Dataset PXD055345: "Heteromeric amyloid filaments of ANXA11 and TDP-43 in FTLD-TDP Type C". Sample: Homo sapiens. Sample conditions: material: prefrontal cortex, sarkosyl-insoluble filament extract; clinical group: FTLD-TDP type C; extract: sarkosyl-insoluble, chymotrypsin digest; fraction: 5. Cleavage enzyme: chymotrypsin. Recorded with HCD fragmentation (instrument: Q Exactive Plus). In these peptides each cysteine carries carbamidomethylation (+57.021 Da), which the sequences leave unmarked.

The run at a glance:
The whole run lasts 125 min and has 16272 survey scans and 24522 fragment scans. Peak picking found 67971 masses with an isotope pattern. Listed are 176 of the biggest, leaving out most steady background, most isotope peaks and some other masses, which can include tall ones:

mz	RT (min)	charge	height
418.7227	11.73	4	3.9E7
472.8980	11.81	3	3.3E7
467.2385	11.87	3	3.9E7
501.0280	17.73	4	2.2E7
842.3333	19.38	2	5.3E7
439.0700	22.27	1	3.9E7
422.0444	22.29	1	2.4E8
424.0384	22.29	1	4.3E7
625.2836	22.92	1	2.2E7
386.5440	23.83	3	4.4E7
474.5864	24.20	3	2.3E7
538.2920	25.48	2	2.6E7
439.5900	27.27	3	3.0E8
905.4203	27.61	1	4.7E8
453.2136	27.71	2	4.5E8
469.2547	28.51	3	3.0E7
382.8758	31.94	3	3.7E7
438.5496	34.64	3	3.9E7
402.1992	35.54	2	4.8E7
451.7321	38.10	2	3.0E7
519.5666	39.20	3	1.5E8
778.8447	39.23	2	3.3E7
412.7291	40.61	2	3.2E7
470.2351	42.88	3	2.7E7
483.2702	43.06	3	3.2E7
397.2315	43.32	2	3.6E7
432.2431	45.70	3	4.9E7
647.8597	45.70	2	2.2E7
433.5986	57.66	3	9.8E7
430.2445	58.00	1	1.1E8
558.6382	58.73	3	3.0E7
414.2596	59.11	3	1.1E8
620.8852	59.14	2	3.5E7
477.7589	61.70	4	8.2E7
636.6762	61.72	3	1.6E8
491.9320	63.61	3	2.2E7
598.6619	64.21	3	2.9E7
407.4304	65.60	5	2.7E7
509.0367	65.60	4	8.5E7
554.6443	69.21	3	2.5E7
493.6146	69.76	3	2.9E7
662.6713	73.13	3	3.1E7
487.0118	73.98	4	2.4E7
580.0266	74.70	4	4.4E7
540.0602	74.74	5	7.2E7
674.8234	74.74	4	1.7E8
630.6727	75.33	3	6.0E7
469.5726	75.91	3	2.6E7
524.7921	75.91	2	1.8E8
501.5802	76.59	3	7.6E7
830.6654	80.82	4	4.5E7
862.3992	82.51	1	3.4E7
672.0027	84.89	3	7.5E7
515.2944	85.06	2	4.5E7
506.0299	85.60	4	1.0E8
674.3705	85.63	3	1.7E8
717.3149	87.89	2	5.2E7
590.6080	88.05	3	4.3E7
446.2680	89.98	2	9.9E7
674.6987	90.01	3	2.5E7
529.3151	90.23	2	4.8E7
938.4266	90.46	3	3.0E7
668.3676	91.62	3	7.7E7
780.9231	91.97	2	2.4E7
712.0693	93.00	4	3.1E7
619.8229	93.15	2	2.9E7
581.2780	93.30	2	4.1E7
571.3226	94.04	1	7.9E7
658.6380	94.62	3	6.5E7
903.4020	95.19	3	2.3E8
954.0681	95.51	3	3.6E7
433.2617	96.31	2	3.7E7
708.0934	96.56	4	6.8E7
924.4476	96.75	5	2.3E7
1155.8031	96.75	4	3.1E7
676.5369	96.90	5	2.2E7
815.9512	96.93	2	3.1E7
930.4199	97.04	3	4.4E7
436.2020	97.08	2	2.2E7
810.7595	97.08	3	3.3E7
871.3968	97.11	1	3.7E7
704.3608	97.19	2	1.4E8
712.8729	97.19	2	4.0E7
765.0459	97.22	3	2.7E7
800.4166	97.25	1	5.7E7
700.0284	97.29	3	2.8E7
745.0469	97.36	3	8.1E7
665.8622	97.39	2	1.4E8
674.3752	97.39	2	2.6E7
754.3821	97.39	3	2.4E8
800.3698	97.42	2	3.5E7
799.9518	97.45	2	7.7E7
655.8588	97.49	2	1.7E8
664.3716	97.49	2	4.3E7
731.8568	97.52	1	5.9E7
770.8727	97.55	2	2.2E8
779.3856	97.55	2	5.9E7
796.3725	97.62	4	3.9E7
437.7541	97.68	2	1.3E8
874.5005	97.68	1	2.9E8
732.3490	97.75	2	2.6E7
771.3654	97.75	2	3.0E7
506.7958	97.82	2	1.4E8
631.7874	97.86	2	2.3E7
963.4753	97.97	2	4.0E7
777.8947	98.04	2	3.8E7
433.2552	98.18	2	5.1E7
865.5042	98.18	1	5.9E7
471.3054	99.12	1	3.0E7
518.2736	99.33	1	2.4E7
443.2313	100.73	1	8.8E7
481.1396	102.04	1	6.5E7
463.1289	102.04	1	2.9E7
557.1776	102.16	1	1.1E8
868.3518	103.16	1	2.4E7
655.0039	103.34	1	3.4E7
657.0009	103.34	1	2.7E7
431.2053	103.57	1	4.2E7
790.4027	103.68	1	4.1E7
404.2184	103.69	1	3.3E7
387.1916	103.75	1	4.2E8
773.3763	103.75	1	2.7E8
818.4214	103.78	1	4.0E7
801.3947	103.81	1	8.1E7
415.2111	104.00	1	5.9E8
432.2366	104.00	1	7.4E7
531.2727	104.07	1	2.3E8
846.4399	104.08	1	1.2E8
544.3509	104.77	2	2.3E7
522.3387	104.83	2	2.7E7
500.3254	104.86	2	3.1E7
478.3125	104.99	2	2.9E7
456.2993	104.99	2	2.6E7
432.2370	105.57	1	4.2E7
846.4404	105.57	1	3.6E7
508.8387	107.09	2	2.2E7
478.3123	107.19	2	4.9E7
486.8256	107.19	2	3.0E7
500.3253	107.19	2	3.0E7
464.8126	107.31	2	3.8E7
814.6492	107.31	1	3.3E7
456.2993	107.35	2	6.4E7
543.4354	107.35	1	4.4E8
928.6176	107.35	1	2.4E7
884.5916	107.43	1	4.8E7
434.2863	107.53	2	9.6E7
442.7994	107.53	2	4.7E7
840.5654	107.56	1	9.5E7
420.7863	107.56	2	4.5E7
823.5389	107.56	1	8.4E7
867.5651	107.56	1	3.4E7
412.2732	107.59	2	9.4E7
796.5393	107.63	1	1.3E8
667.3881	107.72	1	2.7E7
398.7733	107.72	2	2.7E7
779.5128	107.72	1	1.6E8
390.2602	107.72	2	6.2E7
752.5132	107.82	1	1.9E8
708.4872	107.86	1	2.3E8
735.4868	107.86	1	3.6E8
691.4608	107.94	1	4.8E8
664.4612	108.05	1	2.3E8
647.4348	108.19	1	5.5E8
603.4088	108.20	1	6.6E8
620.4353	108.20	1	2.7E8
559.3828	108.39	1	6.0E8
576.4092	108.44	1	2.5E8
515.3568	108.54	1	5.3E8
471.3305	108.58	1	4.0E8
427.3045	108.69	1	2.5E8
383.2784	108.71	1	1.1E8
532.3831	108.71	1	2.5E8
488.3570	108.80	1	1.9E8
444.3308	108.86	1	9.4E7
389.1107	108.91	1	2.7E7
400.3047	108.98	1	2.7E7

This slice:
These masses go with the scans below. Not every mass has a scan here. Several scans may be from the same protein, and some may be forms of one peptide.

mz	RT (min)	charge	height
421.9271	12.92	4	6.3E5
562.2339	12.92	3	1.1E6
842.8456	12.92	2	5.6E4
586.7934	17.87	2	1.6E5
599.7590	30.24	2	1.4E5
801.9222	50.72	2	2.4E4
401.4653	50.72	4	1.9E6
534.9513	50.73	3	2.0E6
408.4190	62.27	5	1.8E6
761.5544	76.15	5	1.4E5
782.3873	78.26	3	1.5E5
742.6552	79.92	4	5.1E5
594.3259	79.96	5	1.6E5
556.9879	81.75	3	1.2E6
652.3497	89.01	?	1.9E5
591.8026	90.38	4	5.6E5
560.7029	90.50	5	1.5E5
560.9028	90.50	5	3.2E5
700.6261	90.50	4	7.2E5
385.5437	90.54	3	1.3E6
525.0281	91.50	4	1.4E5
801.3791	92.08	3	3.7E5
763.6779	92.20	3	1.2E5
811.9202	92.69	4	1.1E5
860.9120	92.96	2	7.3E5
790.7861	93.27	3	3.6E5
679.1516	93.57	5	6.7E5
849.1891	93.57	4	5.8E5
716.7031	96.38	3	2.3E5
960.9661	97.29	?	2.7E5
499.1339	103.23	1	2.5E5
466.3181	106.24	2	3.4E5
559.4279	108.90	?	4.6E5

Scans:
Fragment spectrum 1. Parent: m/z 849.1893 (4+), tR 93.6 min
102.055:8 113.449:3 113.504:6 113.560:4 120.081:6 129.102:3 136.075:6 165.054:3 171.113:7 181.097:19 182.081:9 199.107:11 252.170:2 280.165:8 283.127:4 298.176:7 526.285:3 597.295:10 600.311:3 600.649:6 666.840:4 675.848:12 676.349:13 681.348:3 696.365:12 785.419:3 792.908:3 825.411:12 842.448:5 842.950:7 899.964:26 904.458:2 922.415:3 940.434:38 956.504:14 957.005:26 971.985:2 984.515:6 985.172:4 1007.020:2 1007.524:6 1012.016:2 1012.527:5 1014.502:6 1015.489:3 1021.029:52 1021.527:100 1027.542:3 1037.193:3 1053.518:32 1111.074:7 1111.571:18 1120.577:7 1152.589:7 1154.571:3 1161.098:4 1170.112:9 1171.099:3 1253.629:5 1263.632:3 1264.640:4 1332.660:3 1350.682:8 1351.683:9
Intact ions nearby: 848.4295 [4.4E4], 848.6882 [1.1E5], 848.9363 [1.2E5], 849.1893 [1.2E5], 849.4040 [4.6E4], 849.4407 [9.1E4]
Peak labels: 182.081 (y(1) +Y) | 283.127 (y(2) +T) | 597.295 (y(5) +RTG) | 696.365 (y(6) +V) | 825.411 (y(7) +E) | 940.434 (y(8) +D) | 1053.518 (y(9) +I) | 1152.589 (y(10) +V) | 1253.629 (y(11) +T) | 1350.682 (y(12) +P) | 675.848 (y(12)²⁺) | 1014.502 (b(10)) | 792.908 (b(15)²⁺) | 842.448 (b(16)²⁺ +V) | 899.964 (b(17)²⁺ +D) | 600.311 (b(17)³⁺) | 956.504 (b(18)²⁺ +L) | 1021.029 (b(19)²⁺ +E) | 922.415 (y(8)-H2O) | 1332.660 (y(12)-H2O) | 666.840 (y(12)-H2O²⁺) | 1012.016 (b(19)-H2O²⁺) | 1012.527 (b(19)-NH3²⁺) | 1111.074 (b(21)-H2O²⁺) | 1161.098 (b(22)-NH3²⁺) | 171.113 (internal AV) | 181.097 (internal PT-H2O) | 199.107 (internal PT) | 280.165 (internal PTV-H2O) | 298.176 (internal PTV) | 526.285 (internal PTVID) | 102.055 (imm(E)) | 120.081 (imm(F)) | 136.075 (imm(Y)) | 600.649 (b(17)³⁺ iso1) | 676.349 (y(12)²⁺ iso1) | 842.950 (b(16)²⁺ iso1) | 957.005 (b(18)²⁺ iso1) | 1021.527 (b(19)²⁺ iso1) | 1111.571 (b(21)-H2O²⁺ iso1) | 1351.683 (y(12) iso1)
Candidate sequences:
1) FSETGAGKHVPRAVFVDLEPTVIDEVRTGTY as its M+3 isotope | 99%

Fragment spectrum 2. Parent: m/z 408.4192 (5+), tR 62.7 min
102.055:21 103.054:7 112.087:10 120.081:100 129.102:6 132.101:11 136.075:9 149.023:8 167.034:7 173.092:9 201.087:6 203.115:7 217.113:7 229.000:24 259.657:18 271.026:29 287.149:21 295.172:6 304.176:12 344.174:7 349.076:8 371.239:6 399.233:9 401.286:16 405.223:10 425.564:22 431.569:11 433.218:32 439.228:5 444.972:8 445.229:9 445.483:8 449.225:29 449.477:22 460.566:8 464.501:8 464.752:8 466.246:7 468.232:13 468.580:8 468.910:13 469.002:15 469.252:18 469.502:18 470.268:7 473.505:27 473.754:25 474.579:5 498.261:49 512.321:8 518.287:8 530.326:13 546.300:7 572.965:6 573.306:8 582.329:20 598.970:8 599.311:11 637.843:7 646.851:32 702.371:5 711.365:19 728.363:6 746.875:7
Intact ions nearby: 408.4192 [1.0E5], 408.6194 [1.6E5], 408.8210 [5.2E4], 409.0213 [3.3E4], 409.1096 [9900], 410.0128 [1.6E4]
Peak labels: no ion series assigned
Candidate sequences: unidentified

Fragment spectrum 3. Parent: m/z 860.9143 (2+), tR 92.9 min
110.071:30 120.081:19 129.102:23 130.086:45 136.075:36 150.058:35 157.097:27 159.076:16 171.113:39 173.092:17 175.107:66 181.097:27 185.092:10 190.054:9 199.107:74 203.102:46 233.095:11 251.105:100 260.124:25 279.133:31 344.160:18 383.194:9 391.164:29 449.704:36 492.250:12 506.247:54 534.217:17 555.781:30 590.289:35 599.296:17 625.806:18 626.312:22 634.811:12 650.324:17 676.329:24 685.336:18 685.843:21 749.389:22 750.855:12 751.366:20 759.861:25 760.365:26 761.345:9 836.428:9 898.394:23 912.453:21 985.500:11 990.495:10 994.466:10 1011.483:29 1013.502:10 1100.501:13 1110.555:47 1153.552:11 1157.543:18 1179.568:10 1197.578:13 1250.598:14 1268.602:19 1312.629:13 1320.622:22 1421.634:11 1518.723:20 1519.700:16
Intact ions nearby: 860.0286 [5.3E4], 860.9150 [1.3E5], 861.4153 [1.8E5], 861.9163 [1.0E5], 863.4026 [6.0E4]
Peak labels: no ion series assigned
Candidate sequences: not identified

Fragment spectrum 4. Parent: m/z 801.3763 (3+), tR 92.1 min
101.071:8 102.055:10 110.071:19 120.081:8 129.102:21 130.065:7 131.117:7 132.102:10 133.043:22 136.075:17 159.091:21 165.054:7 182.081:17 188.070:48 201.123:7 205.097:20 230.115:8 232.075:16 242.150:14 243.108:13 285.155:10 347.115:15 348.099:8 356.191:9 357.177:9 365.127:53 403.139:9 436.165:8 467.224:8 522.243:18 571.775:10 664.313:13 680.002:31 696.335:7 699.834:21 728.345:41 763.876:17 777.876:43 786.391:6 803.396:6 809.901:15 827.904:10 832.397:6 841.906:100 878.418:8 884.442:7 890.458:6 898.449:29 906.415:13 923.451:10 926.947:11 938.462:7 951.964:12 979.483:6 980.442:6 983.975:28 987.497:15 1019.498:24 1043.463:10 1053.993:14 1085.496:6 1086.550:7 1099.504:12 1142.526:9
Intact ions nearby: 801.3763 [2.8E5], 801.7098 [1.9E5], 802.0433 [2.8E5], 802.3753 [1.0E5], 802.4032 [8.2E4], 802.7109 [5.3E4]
Peak labels: 205.097 (y(1) +W) | 365.127 (y(2) +C) | 436.165 (y(3) +A) | 906.415 (b(7)) | 1043.463 (b(8) +H) | 522.243 (b(8)²⁺) | 571.775 (b(9)²⁺ +V) | 664.313 (b(11)²⁺ +GQ) | 699.834 (b(12)²⁺ +A) | 728.345 (b(13)²⁺ +G) | 777.876 (b(14)²⁺ +V) | 841.906 (b(15)²⁺ +Q) | 898.449 (b(16)²⁺ +I) | 926.947 (b(17)²⁺ +G) | 983.975 (b(18)²⁺ +N) | 1019.498 (b(19)²⁺ +A) | 1099.504 (b(20)²⁺ +C) | 347.115 (y(2)-H2O) | 878.418 (a(7)) | 201.123 (internal IS) | 232.075 (internal AC) | 242.150 (internal QI) | 243.108 (internal GNA) | 285.155 (internal VGQ) | 356.191 (internal VGQA) | 403.139 (internal GNAC) | 101.071 (imm(Q)) | 102.055 (imm(E)) | 110.071 (imm(H)) | 133.043 (imm(C(cam))) | 159.091 (imm(W))
Candidate sequences:
1) M(+15.99)RECISIHVGQAGVQIGNACW | 99%

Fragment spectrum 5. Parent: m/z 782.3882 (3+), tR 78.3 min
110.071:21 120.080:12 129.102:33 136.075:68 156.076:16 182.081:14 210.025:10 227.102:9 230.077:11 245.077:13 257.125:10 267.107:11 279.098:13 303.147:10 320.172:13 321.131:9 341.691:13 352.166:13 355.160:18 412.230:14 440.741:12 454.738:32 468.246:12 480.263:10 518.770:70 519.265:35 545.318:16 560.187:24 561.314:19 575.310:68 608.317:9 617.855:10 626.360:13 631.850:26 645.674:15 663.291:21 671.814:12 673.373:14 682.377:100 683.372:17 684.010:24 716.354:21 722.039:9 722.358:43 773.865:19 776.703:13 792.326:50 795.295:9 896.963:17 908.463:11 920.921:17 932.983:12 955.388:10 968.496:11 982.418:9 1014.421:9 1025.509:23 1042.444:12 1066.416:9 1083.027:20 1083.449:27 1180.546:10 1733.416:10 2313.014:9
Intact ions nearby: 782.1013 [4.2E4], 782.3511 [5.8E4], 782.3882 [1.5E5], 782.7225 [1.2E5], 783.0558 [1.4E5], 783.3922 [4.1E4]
Peak labels: 182.081 (y(1) +Y) | 982.418 (y(9)) | 1083.449 (y(10) +T) | 545.318 (b(4)) | 682.377 (b(5) +H) | 341.691 (b(5)²⁺) | 908.463 (b(7) +PE) | 454.738 (b(7)²⁺) | 518.770 (b(8)²⁺ +Q) | 575.310 (b(9)²⁺ +L) | 631.850 (b(10)²⁺ +I) | 896.963 (b(15)²⁺) | 1025.509 (b(18)²⁺ +AAN(+0.98)) | 279.098 (y(2)-NH3) | 1066.416 (y(10)-NH3) | 673.373 (b(11)-H2O²⁺) | 776.703 (precursor-NH3³⁺) | 227.102 (internal PE) | 230.077 (internal N(+0.98)N) | 245.077 (internal ED) | 355.160 (internal PEQ) | 468.246 (internal PEQL) | 110.071 (imm(H)) | 120.080 (imm(F)) | 136.075 (imm(Y))
Candidate sequences:
1) RQLFHPEQLITGKEDAAN(+0.98)NY | 20%
2) RQIFHPEQLITGKEDAAN(+0.98)NY | 20%
3) something else | 60%
These differ only by I and L, which have the same mass.

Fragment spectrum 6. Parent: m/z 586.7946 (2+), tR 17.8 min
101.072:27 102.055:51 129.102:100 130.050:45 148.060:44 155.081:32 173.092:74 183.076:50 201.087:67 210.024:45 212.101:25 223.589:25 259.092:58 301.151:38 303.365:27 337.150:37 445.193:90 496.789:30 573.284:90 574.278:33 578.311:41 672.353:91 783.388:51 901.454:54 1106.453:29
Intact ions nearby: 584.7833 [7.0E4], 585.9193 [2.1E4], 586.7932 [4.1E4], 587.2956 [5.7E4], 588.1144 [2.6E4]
Peak labels: 148.060 (y(1) +E) | 445.193 (y(4) +PAE) | 573.284 (y(5) +K) | 672.353 (y(6) +V) | 901.454 (y(8) +TQ) | 201.087 (b(2) +EA) | 130.050 (y(1)-H2O) | 259.092 (y(2)-H2O) | 783.388 (y(7)-NH3) | 183.076 (b(2)-H2O) | 102.055 (a(1)) | 173.092 (a(2)) | 301.151 (internal ATQ) | 101.072 (imm(Q))
Candidate sequences:
1) EAATQVKPAEE | 99%

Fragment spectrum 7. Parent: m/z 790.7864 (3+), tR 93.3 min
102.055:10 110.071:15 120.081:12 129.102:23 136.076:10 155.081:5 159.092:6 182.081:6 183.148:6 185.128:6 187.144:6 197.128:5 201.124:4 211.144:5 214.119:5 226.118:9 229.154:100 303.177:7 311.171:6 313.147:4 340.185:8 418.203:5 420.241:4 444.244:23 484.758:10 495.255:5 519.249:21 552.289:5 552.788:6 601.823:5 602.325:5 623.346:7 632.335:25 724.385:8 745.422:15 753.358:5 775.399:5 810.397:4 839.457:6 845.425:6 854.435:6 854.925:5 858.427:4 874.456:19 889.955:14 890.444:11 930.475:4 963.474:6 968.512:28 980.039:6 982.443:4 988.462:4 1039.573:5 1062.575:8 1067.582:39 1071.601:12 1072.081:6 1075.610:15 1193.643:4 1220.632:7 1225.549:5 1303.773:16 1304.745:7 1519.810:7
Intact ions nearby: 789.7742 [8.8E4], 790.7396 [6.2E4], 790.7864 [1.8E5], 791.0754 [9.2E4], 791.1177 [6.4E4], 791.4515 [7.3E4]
Peak labels: 229.154 (y(2) +PL) | 1303.773 (y(12)) | 185.128 (b(2) +AL) | 839.457 (b(8)) | 420.241 (b(8)²⁺) | 968.512 (b(9) +E) | 484.758 (b(9)²⁺) | 1067.582 (b(10) +V) | 1071.601 (b(20)²⁺) | 211.144 (y(2)-H2O) | 1075.610 (y(10)-H2O) | 623.346 (b(6)-NH3) | 1062.575 (b(20)-H2O²⁺) | 311.171 (internal PVN) | 340.185 (internal PIE) | 495.255 (internal PVNPS) | 102.055 (imm(E))
Candidate sequences:
1) ALN(+0.98)RIAAQEVPIEIKPVNPSPL | 50%
2) ALNRIAAQ(+0.98)EVPIEIKPVNPSPL | 5%
3) something else | 45%
Localization is not certain.

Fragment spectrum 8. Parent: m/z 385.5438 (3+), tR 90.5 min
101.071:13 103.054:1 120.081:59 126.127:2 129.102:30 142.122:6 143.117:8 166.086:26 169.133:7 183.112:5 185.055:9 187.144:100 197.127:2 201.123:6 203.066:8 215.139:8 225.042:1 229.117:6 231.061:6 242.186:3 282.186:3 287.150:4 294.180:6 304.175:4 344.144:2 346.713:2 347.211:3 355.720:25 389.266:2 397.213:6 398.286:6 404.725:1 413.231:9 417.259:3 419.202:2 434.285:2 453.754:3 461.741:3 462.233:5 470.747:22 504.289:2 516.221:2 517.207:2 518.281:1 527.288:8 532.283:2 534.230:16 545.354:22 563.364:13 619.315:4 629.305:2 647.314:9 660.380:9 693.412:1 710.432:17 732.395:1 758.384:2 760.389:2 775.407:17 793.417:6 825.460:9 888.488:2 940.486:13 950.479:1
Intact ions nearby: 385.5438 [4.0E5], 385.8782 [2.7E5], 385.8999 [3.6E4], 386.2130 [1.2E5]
Peak labels: 166.086 (y(1) +F) | 294.180 (y(2) +K) | 563.364 (y(4) +RI) | 282.186 (y(4)²⁺) | 710.432 (y(5) +F) | 355.720 (y(5)²⁺) | 825.460 (y(6) +D) | 413.231 (y(6)²⁺) | 940.486 (y(7) +D) | 470.747 (y(7)²⁺) | 527.288 (y(8)²⁺ +L) | 215.139 (b(2) +TL) | 545.354 (y(4)-H2O) | 693.412 (y(5)-NH3) | 347.211 (y(5)-NH3²⁺) | 461.741 (y(7)-H2O²⁺) | 462.233 (y(7)-NH3²⁺) | 518.281 (y(8)-H2O²⁺) | 197.127 (b(2)-H2O) | 187.144 (a(2)) | 201.123 (internal LD-CO) | 203.066 (internal DD-CO) | 229.117 (internal LD) | 231.061 (internal DD) | 242.186 (internal IK) | 304.175 (internal FR) | 344.144 (internal LDD) | 398.286 (internal RIK) | 417.259 (internal FRI) | 419.202 (internal DFR) | 532.283 (internal DFRI) | 534.230 (internal DDFR) | 120.081 (imm(F))
Candidate sequences:
1) TLDDFRIKF | 99%

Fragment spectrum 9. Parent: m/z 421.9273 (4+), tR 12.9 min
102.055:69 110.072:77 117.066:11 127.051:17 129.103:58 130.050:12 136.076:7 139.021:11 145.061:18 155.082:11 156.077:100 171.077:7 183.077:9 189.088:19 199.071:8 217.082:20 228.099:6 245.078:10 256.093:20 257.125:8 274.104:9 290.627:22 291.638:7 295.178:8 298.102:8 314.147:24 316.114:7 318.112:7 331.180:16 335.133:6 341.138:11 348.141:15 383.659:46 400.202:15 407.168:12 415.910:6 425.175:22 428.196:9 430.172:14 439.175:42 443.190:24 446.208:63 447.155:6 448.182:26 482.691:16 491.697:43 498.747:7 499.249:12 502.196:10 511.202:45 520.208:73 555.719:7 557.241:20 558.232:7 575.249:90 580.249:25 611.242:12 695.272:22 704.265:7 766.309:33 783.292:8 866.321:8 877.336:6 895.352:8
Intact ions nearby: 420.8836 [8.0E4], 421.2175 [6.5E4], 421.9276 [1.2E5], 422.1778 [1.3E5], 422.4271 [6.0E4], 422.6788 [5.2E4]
Peak labels: 156.077 (y(1) +H) | 257.125 (y(2) +T) | 314.147 (y(3) +G) | 443.190 (y(4) +E) | 580.249 (y(5) +H) | 290.627 (y(5)²⁺) | 695.272 (y(6) +D) | 348.141 (y(6)²⁺) | 766.309 (y(7) +A) | 383.659 (y(7)²⁺) | 895.352 (y(8) +E) | 448.182 (y(8)²⁺) | 491.697 (y(9)²⁺ +S) | 520.208 (y(10)²⁺ +G) | 555.719 (y(11)²⁺ +A) | 331.180 (b(3) +KMA) | 446.208 (b(4) +D) | 575.249 (b(5) +E) | 425.175 (y(4)-H2O) | 877.336 (y(8)-H2O) | 439.175 (y(8)-H2O²⁺) | 482.691 (y(9)-H2O²⁺) | 511.202 (y(10)-H2O²⁺) | 611.242 (y(12)-H2O²⁺) | 704.265 (y(14)-H2O²⁺) | 428.196 (b(4)-H2O) | 557.241 (b(5)-H2O) | 117.066 (internal GS-CO) | 127.051 (internal GS-H2O) | 145.061 (internal GS) | 189.088 (internal SE-CO) | 199.071 (internal SE-H2O) | 217.082 (internal SE) | 245.078 (internal DE) | 256.093 (internal GSE-H2O) | 274.104 (internal GSE) | 298.102 (internal ADE-H2O) | 316.114 (internal ADE) | 318.112 (internal MAD) | 447.155 (internal MADE) | 102.055 (imm(E)) | 110.072 (imm(H))
Candidate sequences:
1) KMADEAGSEADHEGTH | 99%

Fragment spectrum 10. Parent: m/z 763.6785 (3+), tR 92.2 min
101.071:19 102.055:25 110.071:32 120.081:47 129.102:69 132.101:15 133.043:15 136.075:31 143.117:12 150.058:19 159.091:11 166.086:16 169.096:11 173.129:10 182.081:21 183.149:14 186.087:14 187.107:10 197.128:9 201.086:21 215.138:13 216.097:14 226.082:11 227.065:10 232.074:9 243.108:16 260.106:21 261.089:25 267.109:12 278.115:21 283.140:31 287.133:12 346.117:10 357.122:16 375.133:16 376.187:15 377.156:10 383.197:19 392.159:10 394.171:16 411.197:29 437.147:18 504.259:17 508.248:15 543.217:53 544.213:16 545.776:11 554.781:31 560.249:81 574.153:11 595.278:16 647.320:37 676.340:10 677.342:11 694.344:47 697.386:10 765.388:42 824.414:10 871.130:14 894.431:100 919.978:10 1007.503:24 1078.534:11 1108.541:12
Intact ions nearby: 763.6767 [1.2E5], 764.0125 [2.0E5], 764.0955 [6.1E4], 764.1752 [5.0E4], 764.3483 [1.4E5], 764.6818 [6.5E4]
Peak labels: 150.058 (y(1) +M) | 278.115 (y(2) +Q) | 392.159 (y(3) +N) | 560.249 (y(5) +PA) | 267.109 (b(2) +HE) | 508.248 (b(4) +QL) | 595.278 (b(5) +S) | 694.344 (b(6) +V) | 765.388 (b(7) +A) | 383.197 (b(7)²⁺) | 894.431 (b(8) +E) | 1007.503 (b(9) +I) | 504.259 (b(9)²⁺) | 554.781 (b(10)²⁺ +T) | 647.320 (b(12)²⁺ +NA) | 260.106 (y(2)-H2O) | 261.089 (y(2)-NH3) | 375.133 (y(3)-NH3) | 543.217 (y(5)-NH3) | 377.156 (b(3)-H2O) | 676.340 (b(6)-H2O) | 545.776 (b(10)-H2O²⁺) | 169.096 (internal PA) | 186.087 (internal NA) | 187.107 (internal SV) | 197.128 (internal IT-H2O) | 201.086 (internal AE) | 215.138 (internal IT) | 216.097 (internal TN) | 232.074 (internal AC) | 243.108 (internal NQ) | 283.140 (internal PAN) | 287.133 (internal TNA) | 346.117 (internal NAC) | 411.197 (internal PANQ) | 437.147 (internal CFE) | 101.071 (imm(Q)) | 102.055 (imm(E)) | 110.071 (imm(H)) | 120.081 (imm(F)) | 133.043 (imm(C(cam)))
Candidate sequences:
1) HEQLSVAEITNACFEPANQM | 99%

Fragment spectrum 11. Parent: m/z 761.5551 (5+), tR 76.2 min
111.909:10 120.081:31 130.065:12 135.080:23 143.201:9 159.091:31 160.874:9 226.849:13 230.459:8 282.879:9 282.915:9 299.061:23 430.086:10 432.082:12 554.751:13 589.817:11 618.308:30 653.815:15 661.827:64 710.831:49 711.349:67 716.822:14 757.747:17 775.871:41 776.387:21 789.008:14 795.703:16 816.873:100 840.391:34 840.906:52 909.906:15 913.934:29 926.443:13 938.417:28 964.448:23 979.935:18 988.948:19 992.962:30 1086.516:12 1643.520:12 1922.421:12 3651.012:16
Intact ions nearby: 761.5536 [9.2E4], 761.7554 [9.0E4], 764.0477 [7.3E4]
Peak labels: 618.308 (y(11)²⁺) | 661.827 (y(12)²⁺ +S) | 711.349 (y(13)²⁺ +V) | 775.871 (y(14)²⁺ +E) | 840.391 (y(15)²⁺ +E) | 913.934 (y(16)²⁺ +F) | 964.448 (y(17)²⁺ +T) | 992.962 (y(18)²⁺ +G) | 653.815 (b(13)²⁺) | 710.831 (b(14)²⁺ +N) | 816.873 (b(16)²⁺ +PD) | 909.906 (b(17)²⁺ +W) | 938.417 (b(18)²⁺ +G) | 988.948 (b(19)²⁺ +T) | 979.935 (b(19)-H2O²⁺) | 757.747 (precursor-H2O⁵⁺) | 120.081 (imm(F)) | 159.091 (imm(W))
Candidate sequences:
1) RPDSPGSGNARPNNPDWGTFEEVSGNVSPGTRREY as its M+1 isotope | 90%

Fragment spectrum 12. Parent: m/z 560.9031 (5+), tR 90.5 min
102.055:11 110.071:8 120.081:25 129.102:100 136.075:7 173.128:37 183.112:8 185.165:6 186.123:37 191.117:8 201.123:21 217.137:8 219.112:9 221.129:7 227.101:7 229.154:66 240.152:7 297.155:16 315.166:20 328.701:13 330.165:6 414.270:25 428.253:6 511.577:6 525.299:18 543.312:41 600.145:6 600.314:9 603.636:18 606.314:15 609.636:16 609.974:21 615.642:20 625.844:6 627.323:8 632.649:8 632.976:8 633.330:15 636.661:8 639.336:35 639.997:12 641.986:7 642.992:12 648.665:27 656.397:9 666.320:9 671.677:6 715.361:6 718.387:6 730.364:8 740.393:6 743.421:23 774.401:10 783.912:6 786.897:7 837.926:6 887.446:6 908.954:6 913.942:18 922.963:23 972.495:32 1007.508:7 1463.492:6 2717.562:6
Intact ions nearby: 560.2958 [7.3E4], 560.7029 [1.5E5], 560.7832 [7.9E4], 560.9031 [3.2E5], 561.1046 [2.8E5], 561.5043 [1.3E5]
Peak labels: 229.154 (y(2) +PL) | 414.270 (y(4) +GK) | 543.312 (y(5) +E) | 656.397 (y(6) +L) | 328.701 (y(6)²⁺) | 743.421 (y(7) +S) | 666.320 (b(11)²⁺) | 730.364 (b(12)²⁺ +K) | 786.897 (b(13)²⁺ +L) | 887.446 (b(16)²⁺ +GGS) | 922.963 (b(17)²⁺ +A) | 615.642 (b(17)³⁺) | 972.495 (b(18)²⁺ +V) | 648.665 (b(18)³⁺) | 525.299 (y(5)-H2O) | 102.055 (a(1)) | 330.165 (a(3)) | 297.155 (internal EGK-H2O) | 315.166 (internal EGK) | 428.253 (internal EKLG)
Candidate sequences:
1) EEVKDRCTLAEKLGGSAVISLEGKPL as its M+1 isotope | 90%

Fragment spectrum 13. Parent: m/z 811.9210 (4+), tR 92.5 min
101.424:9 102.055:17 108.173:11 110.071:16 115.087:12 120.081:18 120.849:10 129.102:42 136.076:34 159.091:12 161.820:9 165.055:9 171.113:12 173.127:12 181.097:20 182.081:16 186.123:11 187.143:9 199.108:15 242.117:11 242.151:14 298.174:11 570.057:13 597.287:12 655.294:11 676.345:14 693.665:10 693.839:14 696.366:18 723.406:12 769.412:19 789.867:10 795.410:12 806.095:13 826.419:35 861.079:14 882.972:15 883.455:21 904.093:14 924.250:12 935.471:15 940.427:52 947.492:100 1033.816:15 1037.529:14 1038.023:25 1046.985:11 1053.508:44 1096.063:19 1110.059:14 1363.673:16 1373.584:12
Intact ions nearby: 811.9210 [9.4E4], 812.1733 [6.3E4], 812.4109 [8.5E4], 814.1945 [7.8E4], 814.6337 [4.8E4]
Peak labels: 182.081 (y(1) +Y) | 597.287 (y(5)) | 696.366 (y(6) +V) | 940.427 (y(8) +DE) | 1053.508 (y(9) +I) | 826.419 (b(16)²⁺) | 882.972 (b(17)²⁺ +L) | 947.492 (b(18)²⁺ +E) | 1096.063 (b(21)²⁺ +PTV) | 1037.529 (b(20)-H2O²⁺) | 1038.023 (b(20)-NH3²⁺) | 171.113 (internal AV) | 186.123 (internal GK) | 298.174 (internal PTV) | 102.055 (imm(E)) | 110.071 (imm(H)) | 120.081 (imm(F)) | 136.076 (imm(Y))
Candidate sequences:
1) SETGAGKHVPRAVFVDLEPTVIDEVRTGTY as its M+1 isotope | 90%

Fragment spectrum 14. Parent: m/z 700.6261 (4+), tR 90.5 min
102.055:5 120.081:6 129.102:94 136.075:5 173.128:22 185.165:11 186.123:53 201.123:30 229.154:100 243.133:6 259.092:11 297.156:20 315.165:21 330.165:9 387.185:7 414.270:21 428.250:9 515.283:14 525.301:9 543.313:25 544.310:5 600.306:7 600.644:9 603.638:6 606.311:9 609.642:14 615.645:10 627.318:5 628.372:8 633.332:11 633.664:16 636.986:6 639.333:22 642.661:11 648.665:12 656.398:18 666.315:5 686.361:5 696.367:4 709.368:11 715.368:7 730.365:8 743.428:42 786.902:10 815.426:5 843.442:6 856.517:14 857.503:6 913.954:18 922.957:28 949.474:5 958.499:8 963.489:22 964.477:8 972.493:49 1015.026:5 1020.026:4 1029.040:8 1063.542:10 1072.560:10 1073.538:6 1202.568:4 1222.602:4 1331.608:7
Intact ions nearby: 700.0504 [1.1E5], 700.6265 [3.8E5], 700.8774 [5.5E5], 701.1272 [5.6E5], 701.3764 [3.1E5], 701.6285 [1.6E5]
Peak labels: 229.154 (y(2) +PL) | 414.270 (y(4) +GK) | 543.313 (y(5) +E) | 656.398 (y(6) +L) | 743.428 (y(7) +S) | 856.517 (y(8) +I) | 628.372 (y(19)³⁺) | 259.092 (b(2) +EE) | 1202.568 (b(10)) | 1331.608 (b(11) +E) | 666.315 (b(11)²⁺) | 730.365 (b(12)²⁺ +K) | 786.902 (b(13)²⁺ +L) | 815.426 (b(14)²⁺ +G) | 922.957 (b(17)²⁺ +GSA) | 615.645 (b(17)³⁺) | 972.493 (b(18)²⁺ +V) | 648.665 (b(18)³⁺) | 1029.040 (b(19)²⁺ +I) | 686.361 (b(19)³⁺) | 1072.560 (b(20)²⁺ +S) | 715.368 (b(20)³⁺) | 525.301 (y(5)-H2O) | 913.954 (b(17)-H2O²⁺) | 963.489 (b(18)-H2O²⁺) | 1020.026 (b(19)-H2O²⁺) | 1063.542 (b(20)-H2O²⁺) | 102.055 (a(1)) | 330.165 (a(3)) | 696.367 (precursor-NH3⁴⁺) | 173.128 (internal IS-CO) | 186.123 (internal GK) | 201.123 (internal IS) | 243.133 (internal LE) | 297.156 (internal EGK-H2O) | 315.165 (internal EGK) | 387.185 (internal SLEG) | 428.250 (internal EKLG)
Candidate sequences:
1) EEVKDRCTLAEKLGGSAVISLEGKPL | 99%

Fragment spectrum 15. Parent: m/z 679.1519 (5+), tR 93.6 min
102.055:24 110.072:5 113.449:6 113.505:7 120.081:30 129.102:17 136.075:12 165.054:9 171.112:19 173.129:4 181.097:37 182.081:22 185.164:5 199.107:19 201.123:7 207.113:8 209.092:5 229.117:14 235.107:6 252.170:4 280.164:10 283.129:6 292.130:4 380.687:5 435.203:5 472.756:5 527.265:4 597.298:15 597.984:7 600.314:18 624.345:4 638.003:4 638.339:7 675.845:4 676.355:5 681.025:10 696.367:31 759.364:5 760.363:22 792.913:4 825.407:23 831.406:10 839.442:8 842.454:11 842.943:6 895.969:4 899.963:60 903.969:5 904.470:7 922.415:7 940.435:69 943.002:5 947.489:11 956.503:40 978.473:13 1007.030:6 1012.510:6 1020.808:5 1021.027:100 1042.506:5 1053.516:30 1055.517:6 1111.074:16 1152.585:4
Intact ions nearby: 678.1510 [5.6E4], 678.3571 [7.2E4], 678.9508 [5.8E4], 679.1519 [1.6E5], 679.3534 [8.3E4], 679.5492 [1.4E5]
Peak labels: 182.081 (y(1) +Y) | 283.129 (y(2) +T) | 597.298 (y(5) +RTG) | 696.367 (y(6) +V) | 825.407 (y(7) +E) | 940.435 (y(8) +D) | 1053.516 (y(9) +I) | 527.265 (y(9)²⁺) | 1152.585 (y(10) +V) | 675.845 (y(12)²⁺ +PT) | 903.969 (y(16)²⁺) | 235.107 (b(2) +FS) | 792.913 (b(15)²⁺) | 842.454 (b(16)²⁺ +V) | 899.963 (b(17)²⁺ +D) | 600.314 (b(17)³⁺) | 956.503 (b(18)²⁺ +L) | 638.003 (b(18)³⁺) | 1021.027 (b(19)²⁺ +E) | 681.025 (b(19)³⁺) | 922.415 (y(8)-H2O) | 760.363 (b(8)-H2O) | 380.687 (b(8)-H2O²⁺) | 947.489 (b(18)-H2O²⁺) | 1012.510 (b(19)-NH3²⁺) | 1111.074 (b(21)-H2O²⁺) | 207.113 (a(2)) | 171.112 (internal AV) | 173.129 (internal TV-CO) | 181.097 (internal PT-H2O) | 199.107 (internal PT) | 201.123 (internal TV) | 229.117 (internal DL) | 102.055 (imm(E)) | 110.072 (imm(H)) | 120.081 (imm(F)) | 136.075 (imm(Y)) | 638.339 (b(18)³⁺ iso1) | 904.470 (y(16)²⁺ iso1)
Candidate sequences:
1) FSETGAGKHVPRAVFVDLEPTVIDEVRTGTY as its M+1 isotope | 90%

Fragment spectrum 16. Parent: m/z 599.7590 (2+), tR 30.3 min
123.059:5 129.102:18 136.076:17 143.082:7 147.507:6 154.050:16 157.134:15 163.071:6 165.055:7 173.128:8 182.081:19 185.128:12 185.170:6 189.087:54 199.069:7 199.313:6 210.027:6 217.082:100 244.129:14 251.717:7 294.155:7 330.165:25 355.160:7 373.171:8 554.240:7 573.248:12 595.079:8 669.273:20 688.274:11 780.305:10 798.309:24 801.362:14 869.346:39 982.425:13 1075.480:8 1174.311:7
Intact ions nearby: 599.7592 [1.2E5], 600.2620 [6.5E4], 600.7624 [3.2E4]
Peak labels: 182.081 (y(1) +Y) | 554.240 (y(4) +KEN(+0.98)) | 669.273 (y(5) +D) | 798.309 (y(6) +E) | 869.346 (y(7) +A) | 982.425 (y(8) +L) | 217.082 (b(2) +SE) | 330.165 (b(3) +L) | 780.305 (y(6)-H2O) | 199.069 (b(2)-H2O) | 189.087 (a(2)) | 157.134 (internal LA-CO) | 185.128 (internal LA) | 244.129 (internal DK) | 355.160 (internal EDK-H2O) | 373.171 (internal EDK) | 136.076 (imm(Y))
Candidate sequences:
1) SELAEDKEN(+0.98)Y | 95%

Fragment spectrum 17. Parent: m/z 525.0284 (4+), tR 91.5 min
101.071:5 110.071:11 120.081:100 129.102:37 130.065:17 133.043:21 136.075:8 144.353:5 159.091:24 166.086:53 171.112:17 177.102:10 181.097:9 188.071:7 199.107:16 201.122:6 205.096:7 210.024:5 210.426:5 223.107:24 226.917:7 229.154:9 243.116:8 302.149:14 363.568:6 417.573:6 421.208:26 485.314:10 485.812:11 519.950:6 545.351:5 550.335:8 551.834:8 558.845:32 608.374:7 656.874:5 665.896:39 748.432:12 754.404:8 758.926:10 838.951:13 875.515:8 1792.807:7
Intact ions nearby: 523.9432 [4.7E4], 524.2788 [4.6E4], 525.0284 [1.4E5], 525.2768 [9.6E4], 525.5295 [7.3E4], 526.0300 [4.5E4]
Peak labels: 166.086 (y(1) +F) | 223.107 (y(2) +G) | 421.208 (y(4) +PT) | 485.314 (b(8)²⁺) | 558.845 (b(9)²⁺ +F) | 608.374 (b(10)²⁺ +V) | 665.896 (b(11)²⁺ +D) | 758.926 (b(12)²⁺ +W) | 838.951 (b(13)²⁺ +C) | 205.096 (y(2)-H2O) | 550.335 (b(9)-NH3²⁺) | 171.112 (internal PT-CO) | 181.097 (internal PT-H2O) | 199.107 (internal PT) | 101.071 (imm(Q)) | 120.081 (imm(F)) | 133.043 (imm(C(cam))) | 159.091 (imm(W)) | 485.812 (b(8)²⁺ iso1)
Candidate sequences:
1) IKTKRTIQFVDWCPTGF | 98%

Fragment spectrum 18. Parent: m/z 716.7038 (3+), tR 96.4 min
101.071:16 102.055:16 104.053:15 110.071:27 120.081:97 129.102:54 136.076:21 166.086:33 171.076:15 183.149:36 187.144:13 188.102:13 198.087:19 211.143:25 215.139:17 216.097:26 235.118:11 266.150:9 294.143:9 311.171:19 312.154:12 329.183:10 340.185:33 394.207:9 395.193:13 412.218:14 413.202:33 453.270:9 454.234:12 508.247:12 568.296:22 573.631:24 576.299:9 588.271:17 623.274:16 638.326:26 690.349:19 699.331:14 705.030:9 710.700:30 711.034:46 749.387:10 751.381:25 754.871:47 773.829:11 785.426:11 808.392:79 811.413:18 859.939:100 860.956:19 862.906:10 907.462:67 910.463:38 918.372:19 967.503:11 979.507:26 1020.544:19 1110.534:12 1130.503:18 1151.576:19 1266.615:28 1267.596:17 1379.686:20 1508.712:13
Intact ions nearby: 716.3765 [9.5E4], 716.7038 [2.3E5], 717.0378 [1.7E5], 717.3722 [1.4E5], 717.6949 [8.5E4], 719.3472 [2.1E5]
Peak labels: 166.086 (y(1) +F) | 508.247 (y(4) +REG) | 623.274 (y(5) +D) | 751.381 (y(6) +K) | 808.392 (y(7) +G) | 907.462 (y(8) +V) | 454.234 (y(8)²⁺) | 1020.544 (y(9) +I) | 1151.576 (y(10) +M) | 576.299 (y(10)²⁺) | 1266.615 (y(11) +D) | 1379.686 (y(12) +I) | 690.349 (y(12)²⁺) | 754.871 (y(13)²⁺ +E) | 811.413 (y(14)²⁺ +I) | 859.939 (y(15)²⁺ +P) | 910.463 (y(16)²⁺ +T) | 216.097 (b(2) +QS) | 329.183 (b(3) +I) | 198.087 (b(2)-H2O) | 311.171 (b(3)-H2O) | 312.154 (b(3)-NH3) | 412.218 (b(4)-H2O) | 413.202 (b(4)-NH3) | 979.507 (b(9)-H2O) | 1110.534 (b(10)-H2O) | 101.071 (a(1)) | 188.102 (a(2)) | 710.700 (precursor-H2O³⁺) | 711.034 (precursor-NH3³⁺) | 183.149 (internal PI-CO) | 187.144 (internal IT-CO) | 211.143 (internal PI) | 215.139 (internal IT) | 340.185 (internal PIE) | 453.270 (internal PIEI) | 568.296 (internal PIEID) | 699.331 (internal PIEIDM) | 102.055 (imm(E)) | 104.053 (imm(M)) | 120.081 (imm(F))
Candidate sequences:
1) QSITPIEIDMIVGKDREGF | 99%

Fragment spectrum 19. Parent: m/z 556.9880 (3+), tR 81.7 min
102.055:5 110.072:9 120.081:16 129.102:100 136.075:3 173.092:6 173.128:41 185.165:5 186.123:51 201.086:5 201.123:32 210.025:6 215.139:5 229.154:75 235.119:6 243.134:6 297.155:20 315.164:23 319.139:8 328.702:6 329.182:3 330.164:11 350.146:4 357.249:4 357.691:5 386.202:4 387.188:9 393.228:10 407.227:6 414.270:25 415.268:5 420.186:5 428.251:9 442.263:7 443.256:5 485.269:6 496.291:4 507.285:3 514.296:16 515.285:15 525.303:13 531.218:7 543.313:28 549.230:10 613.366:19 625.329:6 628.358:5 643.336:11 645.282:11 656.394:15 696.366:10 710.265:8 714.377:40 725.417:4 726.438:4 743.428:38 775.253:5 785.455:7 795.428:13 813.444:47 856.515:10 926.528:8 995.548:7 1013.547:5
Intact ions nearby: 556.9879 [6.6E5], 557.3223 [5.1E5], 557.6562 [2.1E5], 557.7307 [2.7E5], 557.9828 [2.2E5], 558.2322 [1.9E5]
Compared with scan 14, this peptide measures about 1130.53 Da lighter. The peaks in common include scan 14's y(2), y(4), y(5), y(6), y(7) and y(8). Shifted by that mass, divided by the ion's charge: scan 14's b(17)²⁺ to 357.691 (b(8)²⁺ here), b(18)²⁺ to 407.227 (b(9)²⁺ here), b(20)²⁺ to 507.285 (b(11)²⁺ here).
Peak labels: 229.154 (y(2) +PL) | 357.249 (y(3) +K) | 414.270 (y(4) +G) | 543.313 (y(5) +E) | 656.394 (y(6) +L) | 328.702 (y(6)²⁺) | 743.428 (y(7) +S) | 856.515 (y(8) +I) | 201.086 (b(2) +AE) | 329.182 (b(3) +K) | 442.263 (b(4) +L) | 643.336 (b(7) +GGS) | 714.377 (b(8) +A) | 357.691 (b(8)²⁺) | 813.444 (b(9) +V) | 407.227 (b(9)²⁺) | 926.528 (b(10) +I) | 507.285 (b(11)²⁺ +S) | 525.303 (y(5)-H2O) | 725.417 (y(7)-H2O) | 625.329 (b(7)-H2O) | 696.366 (b(8)-H2O) | 795.428 (b(9)-H2O) | 995.548 (b(11)-H2O) | 173.092 (a(2)) | 785.455 (a(9)) | 173.128 (internal IS-CO) | 186.123 (internal GK) | 201.123 (internal IS) | 215.139 (internal LE-CO) | 243.134 (internal LE) | 297.155 (internal EGK-H2O) | 315.164 (internal EGK) | 330.164 (internal SLE) | 387.188 (internal SLEG) | 428.251 (internal EKLG) | 102.055 (imm(E))
Candidate sequences:
1) AEKLGGSAVISLEGKPL | 99%

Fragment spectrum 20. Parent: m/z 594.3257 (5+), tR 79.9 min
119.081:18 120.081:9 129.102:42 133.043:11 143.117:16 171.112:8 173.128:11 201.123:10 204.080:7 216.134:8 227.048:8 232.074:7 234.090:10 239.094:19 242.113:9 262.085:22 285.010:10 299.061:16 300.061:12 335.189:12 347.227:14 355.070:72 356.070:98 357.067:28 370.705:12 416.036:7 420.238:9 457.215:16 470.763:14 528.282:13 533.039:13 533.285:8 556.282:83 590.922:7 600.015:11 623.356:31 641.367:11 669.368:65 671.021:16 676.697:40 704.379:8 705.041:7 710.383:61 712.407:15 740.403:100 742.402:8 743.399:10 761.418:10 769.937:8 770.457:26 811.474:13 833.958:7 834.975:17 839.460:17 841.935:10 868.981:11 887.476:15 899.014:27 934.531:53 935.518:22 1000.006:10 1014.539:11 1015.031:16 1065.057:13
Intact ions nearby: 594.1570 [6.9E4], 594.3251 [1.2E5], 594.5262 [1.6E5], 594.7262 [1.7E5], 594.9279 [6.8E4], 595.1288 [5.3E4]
Peak labels: 347.227 (y(3) +SKL) | 887.476 (y(8)) | 770.457 (y(14)²⁺) | 834.975 (y(15)²⁺ +E) | 899.014 (y(16)²⁺ +Q) | 934.531 (y(17)²⁺ +A) | 623.356 (y(17)³⁺) | 1014.539 (y(18)²⁺ +C) | 676.697 (y(18)³⁺) | 1065.057 (y(19)²⁺ +T) | 710.383 (y(19)³⁺) | 743.399 (y(20)³⁺ +V) | 457.215 (b(4)) | 556.282 (b(5) +V) | 669.368 (b(6) +L) | 335.189 (b(6)²⁺) | 740.403 (b(7) +A) | 370.705 (b(7)²⁺) | 839.460 (b(8) +V) | 420.238 (b(8)²⁺) | 470.763 (b(9)²⁺ +T) | 641.367 (a(6)) | 712.407 (a(7)) | 811.474 (a(8)) | 590.922 (precursor-NH3⁵⁺) | 143.117 (internal AV-CO) | 171.112 (internal AV) | 173.128 (internal VT-CO) | 201.123 (internal VT) | 204.080 (internal CA-CO) | 216.134 (internal SK) | 232.074 (internal CA) | 234.090 (internal TC-CO) | 262.085 (internal TC) | 133.043 (imm(C(cam)))
Candidate sequences:
1) RQDGVLAVTCAQEGVIRVKPQVSESKL | 90%

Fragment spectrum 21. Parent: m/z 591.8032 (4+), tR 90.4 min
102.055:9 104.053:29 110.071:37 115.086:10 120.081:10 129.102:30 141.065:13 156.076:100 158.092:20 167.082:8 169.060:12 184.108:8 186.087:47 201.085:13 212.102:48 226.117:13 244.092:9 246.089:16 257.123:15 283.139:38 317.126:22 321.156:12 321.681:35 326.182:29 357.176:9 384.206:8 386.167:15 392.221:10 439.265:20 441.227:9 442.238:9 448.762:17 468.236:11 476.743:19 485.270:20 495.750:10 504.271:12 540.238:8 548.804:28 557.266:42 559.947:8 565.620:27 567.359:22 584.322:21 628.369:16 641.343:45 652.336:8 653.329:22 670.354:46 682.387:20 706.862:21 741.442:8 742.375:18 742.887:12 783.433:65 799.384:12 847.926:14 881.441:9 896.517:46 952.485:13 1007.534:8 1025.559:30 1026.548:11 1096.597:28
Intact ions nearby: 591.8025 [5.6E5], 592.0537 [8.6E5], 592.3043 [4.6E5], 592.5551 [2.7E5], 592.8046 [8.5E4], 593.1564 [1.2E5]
Peak labels: 156.076 (y(1) +H) | 326.182 (y(3) +GL) | 439.265 (y(4) +L) | 567.359 (y(5) +K) | 682.387 (y(6) +D) | 783.433 (y(7) +T) | 392.221 (y(7)²⁺) | 896.517 (y(8) +I) | 448.762 (y(8)²⁺) | 1025.559 (y(9) +E) | 1096.597 (y(10) +A) | 548.804 (y(10)²⁺) | 584.322 (y(11)²⁺ +A) | 641.343 (y(12)²⁺ +N) | 706.862 (y(13)²⁺ +M) | 742.375 (y(14)²⁺ +A) | 847.926 (y(16)²⁺ +PN) | 565.620 (y(16)³⁺) | 186.087 (b(2) +AN) | 442.238 (b(4) +KQ) | 557.266 (b(5) +D) | 670.354 (b(6) +L) | 384.206 (b(7)²⁺ +P) | 881.441 (b(8) +N) | 441.227 (b(8)²⁺) | 952.485 (b(9) +A) | 476.743 (b(9)²⁺) | 169.060 (b(2)-NH3) | 540.238 (b(5)-NH3) | 652.336 (b(6)-H2O) | 653.329 (b(6)-NH3) | 468.236 (b(9)-NH3²⁺) | 158.092 (a(2)) | 184.108 (internal PN-CO) | 201.085 (internal AE) | 212.102 (internal PN) | 244.092 (internal QD) | 246.089 (internal MN) | 257.123 (internal NAA) | 283.139 (internal PNA) | 317.126 (internal NAM) | 357.176 (internal QDL) | 386.167 (internal NAAE) | 485.270 (internal KQDL) | 102.055 (imm(E)) | 104.053 (imm(M)) | 110.071 (imm(H))
Candidate sequences:
1) ANKQDLPNAMNAAEITDKLGLH | 99%

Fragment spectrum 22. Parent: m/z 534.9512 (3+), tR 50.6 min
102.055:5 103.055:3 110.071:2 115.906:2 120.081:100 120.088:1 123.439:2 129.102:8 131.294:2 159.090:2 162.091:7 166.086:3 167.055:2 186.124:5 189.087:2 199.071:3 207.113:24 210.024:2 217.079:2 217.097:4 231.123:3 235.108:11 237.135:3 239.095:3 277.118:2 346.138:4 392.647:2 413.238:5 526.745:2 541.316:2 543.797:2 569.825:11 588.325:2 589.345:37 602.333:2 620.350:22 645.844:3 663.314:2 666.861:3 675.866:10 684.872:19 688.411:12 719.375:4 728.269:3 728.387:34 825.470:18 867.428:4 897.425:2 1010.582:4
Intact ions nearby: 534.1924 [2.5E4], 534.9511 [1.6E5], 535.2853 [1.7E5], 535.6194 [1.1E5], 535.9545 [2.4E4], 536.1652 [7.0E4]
Peak labels: 166.086 (y(1) +F) | 589.345 (y(5)) | 688.411 (y(6) +V) | 825.470 (y(7) +H) | 413.238 (y(7)²⁺) | 1010.582 (y(9) +GK) | 541.316 (y(10)²⁺ +A) | 569.825 (y(11)²⁺ +G) | 620.350 (y(12)²⁺ +T) | 684.872 (y(13)²⁺ +E) | 728.387 (y(14)²⁺ +S) | 235.108 (b(2) +FS) | 719.375 (b(14)²⁺) | 675.866 (y(13)-H2O²⁺) | 217.097 (b(2)-H2O) | 346.138 (b(3)-H2O) | 897.425 (b(9)-H2O) | 207.113 (a(2)) | 186.124 (internal GK) | 189.087 (internal SE-CO) | 199.071 (internal SE-H2O) | 217.079 (internal SE) | 237.135 (internal HV) | 102.055 (imm(E)) | 110.071 (imm(H)) | 120.081 (imm(F))
Candidate sequences:
1) FSETGAGKHVPRAVF | 99%

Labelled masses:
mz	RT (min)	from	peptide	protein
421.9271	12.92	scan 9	KMADEAGSEADHEGTH	FGA
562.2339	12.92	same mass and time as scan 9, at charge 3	KMADEAGSEADHEGTH	FGA
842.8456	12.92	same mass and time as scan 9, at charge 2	KMADEAGSEADHEGTH	FGA
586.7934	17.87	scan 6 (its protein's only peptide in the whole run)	EAATQVKPAEE	DCTN3 (rests on one peptide)
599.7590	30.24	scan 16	SELAEDKEN(+0.98)Y	HSP90AB1
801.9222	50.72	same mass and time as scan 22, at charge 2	FSETGAGKHVPRAVF	TUBA1A (or a close relative)
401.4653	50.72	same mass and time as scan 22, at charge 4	FSETGAGKHVPRAVF	TUBA1A (or a close relative)
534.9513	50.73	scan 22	FSETGAGKHVPRAVF	TUBA1A (or a close relative)
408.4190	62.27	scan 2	unlabelled	-
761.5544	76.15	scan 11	RPDSPGSGNARPNNPDWGTFEEVSGNVSPGTRREY as its M+1 isotope	FGA
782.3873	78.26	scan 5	RQLFHPEQLITGKEDAAN(+0.98)NY (only a guess)	TUBA1A (or a close relative), if the peptide is right
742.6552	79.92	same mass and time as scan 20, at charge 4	RQDGVLAVTCAQEGVIRVKPQVSESKL	ACOT8
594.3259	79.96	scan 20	RQDGVLAVTCAQEGVIRVKPQVSESKL	ACOT8
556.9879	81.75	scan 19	AEKLGGSAVISLEGKPL	CFL1
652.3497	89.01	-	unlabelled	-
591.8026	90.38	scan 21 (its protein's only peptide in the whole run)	ANKQDLPNAMNAAEITDKLGLH	ARF1 (or a close relative) (rests on one peptide)
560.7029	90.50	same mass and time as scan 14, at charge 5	EEVKDRCTLAEKLGGSAVISLEGKPL	CFL1
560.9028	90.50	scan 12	EEVKDRCTLAEKLGGSAVISLEGKPL as its M+1 isotope	CFL1
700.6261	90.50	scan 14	EEVKDRCTLAEKLGGSAVISLEGKPL	CFL1
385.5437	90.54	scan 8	TLDDFRIKF	KRT9 (or a close relative), a contaminant
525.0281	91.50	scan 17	IKTKRTIQFVDWCPTGF	TUBA1A (or a close relative)
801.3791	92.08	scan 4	M(+15.99)RECISIHVGQAGVQIGNACW	TUBA1A (or a close relative)
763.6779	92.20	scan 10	HEQLSVAEITNACFEPANQM	TUBA1A (or a close relative)
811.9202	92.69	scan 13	SETGAGKHVPRAVFVDLEPTVIDEVRTGTY as its M+1 isotope	TUBA1A (or a close relative)
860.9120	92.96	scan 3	unlabelled	-
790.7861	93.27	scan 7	ALN(+0.98)RIAAQEVPIEIKPVNPSPL (only a guess)	ACOT8, if the peptide is right
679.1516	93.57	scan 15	FSETGAGKHVPRAVFVDLEPTVIDEVRTGTY as its M+1 isotope	TUBA1A (or a close relative)
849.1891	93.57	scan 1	FSETGAGKHVPRAVFVDLEPTVIDEVRTGTY as its M+3 isotope	TUBA1A (or a close relative)
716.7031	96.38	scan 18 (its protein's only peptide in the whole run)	QSITPIEIDMIVGKDREGF	PFN2 (rests on one peptide)
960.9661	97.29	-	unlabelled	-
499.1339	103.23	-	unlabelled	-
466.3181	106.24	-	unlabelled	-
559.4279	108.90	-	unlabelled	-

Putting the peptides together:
- Scans 1, 4, 10, 13, 15, 17 and 22: 6 peptides of Tubulin alpha-1A chain (TUBA1A, Q71U36). These scans cover residues 1-21, 53-83, 283-302 and 335-351 of its 451 residues. Each could also come from a close relative. Scan 5 may belong here too.
- Scans 9 and 11: 2 peptides of Fibrinogen alpha chain (FGA, P02671). These scans cover residues 394-428 and 602-617 of its 866 residues.
- Scans 12, 14 and 19: 2 peptides of Cofilin-1 (CFL1, P23528). These scans cover residues 141-166 of its 166 residues.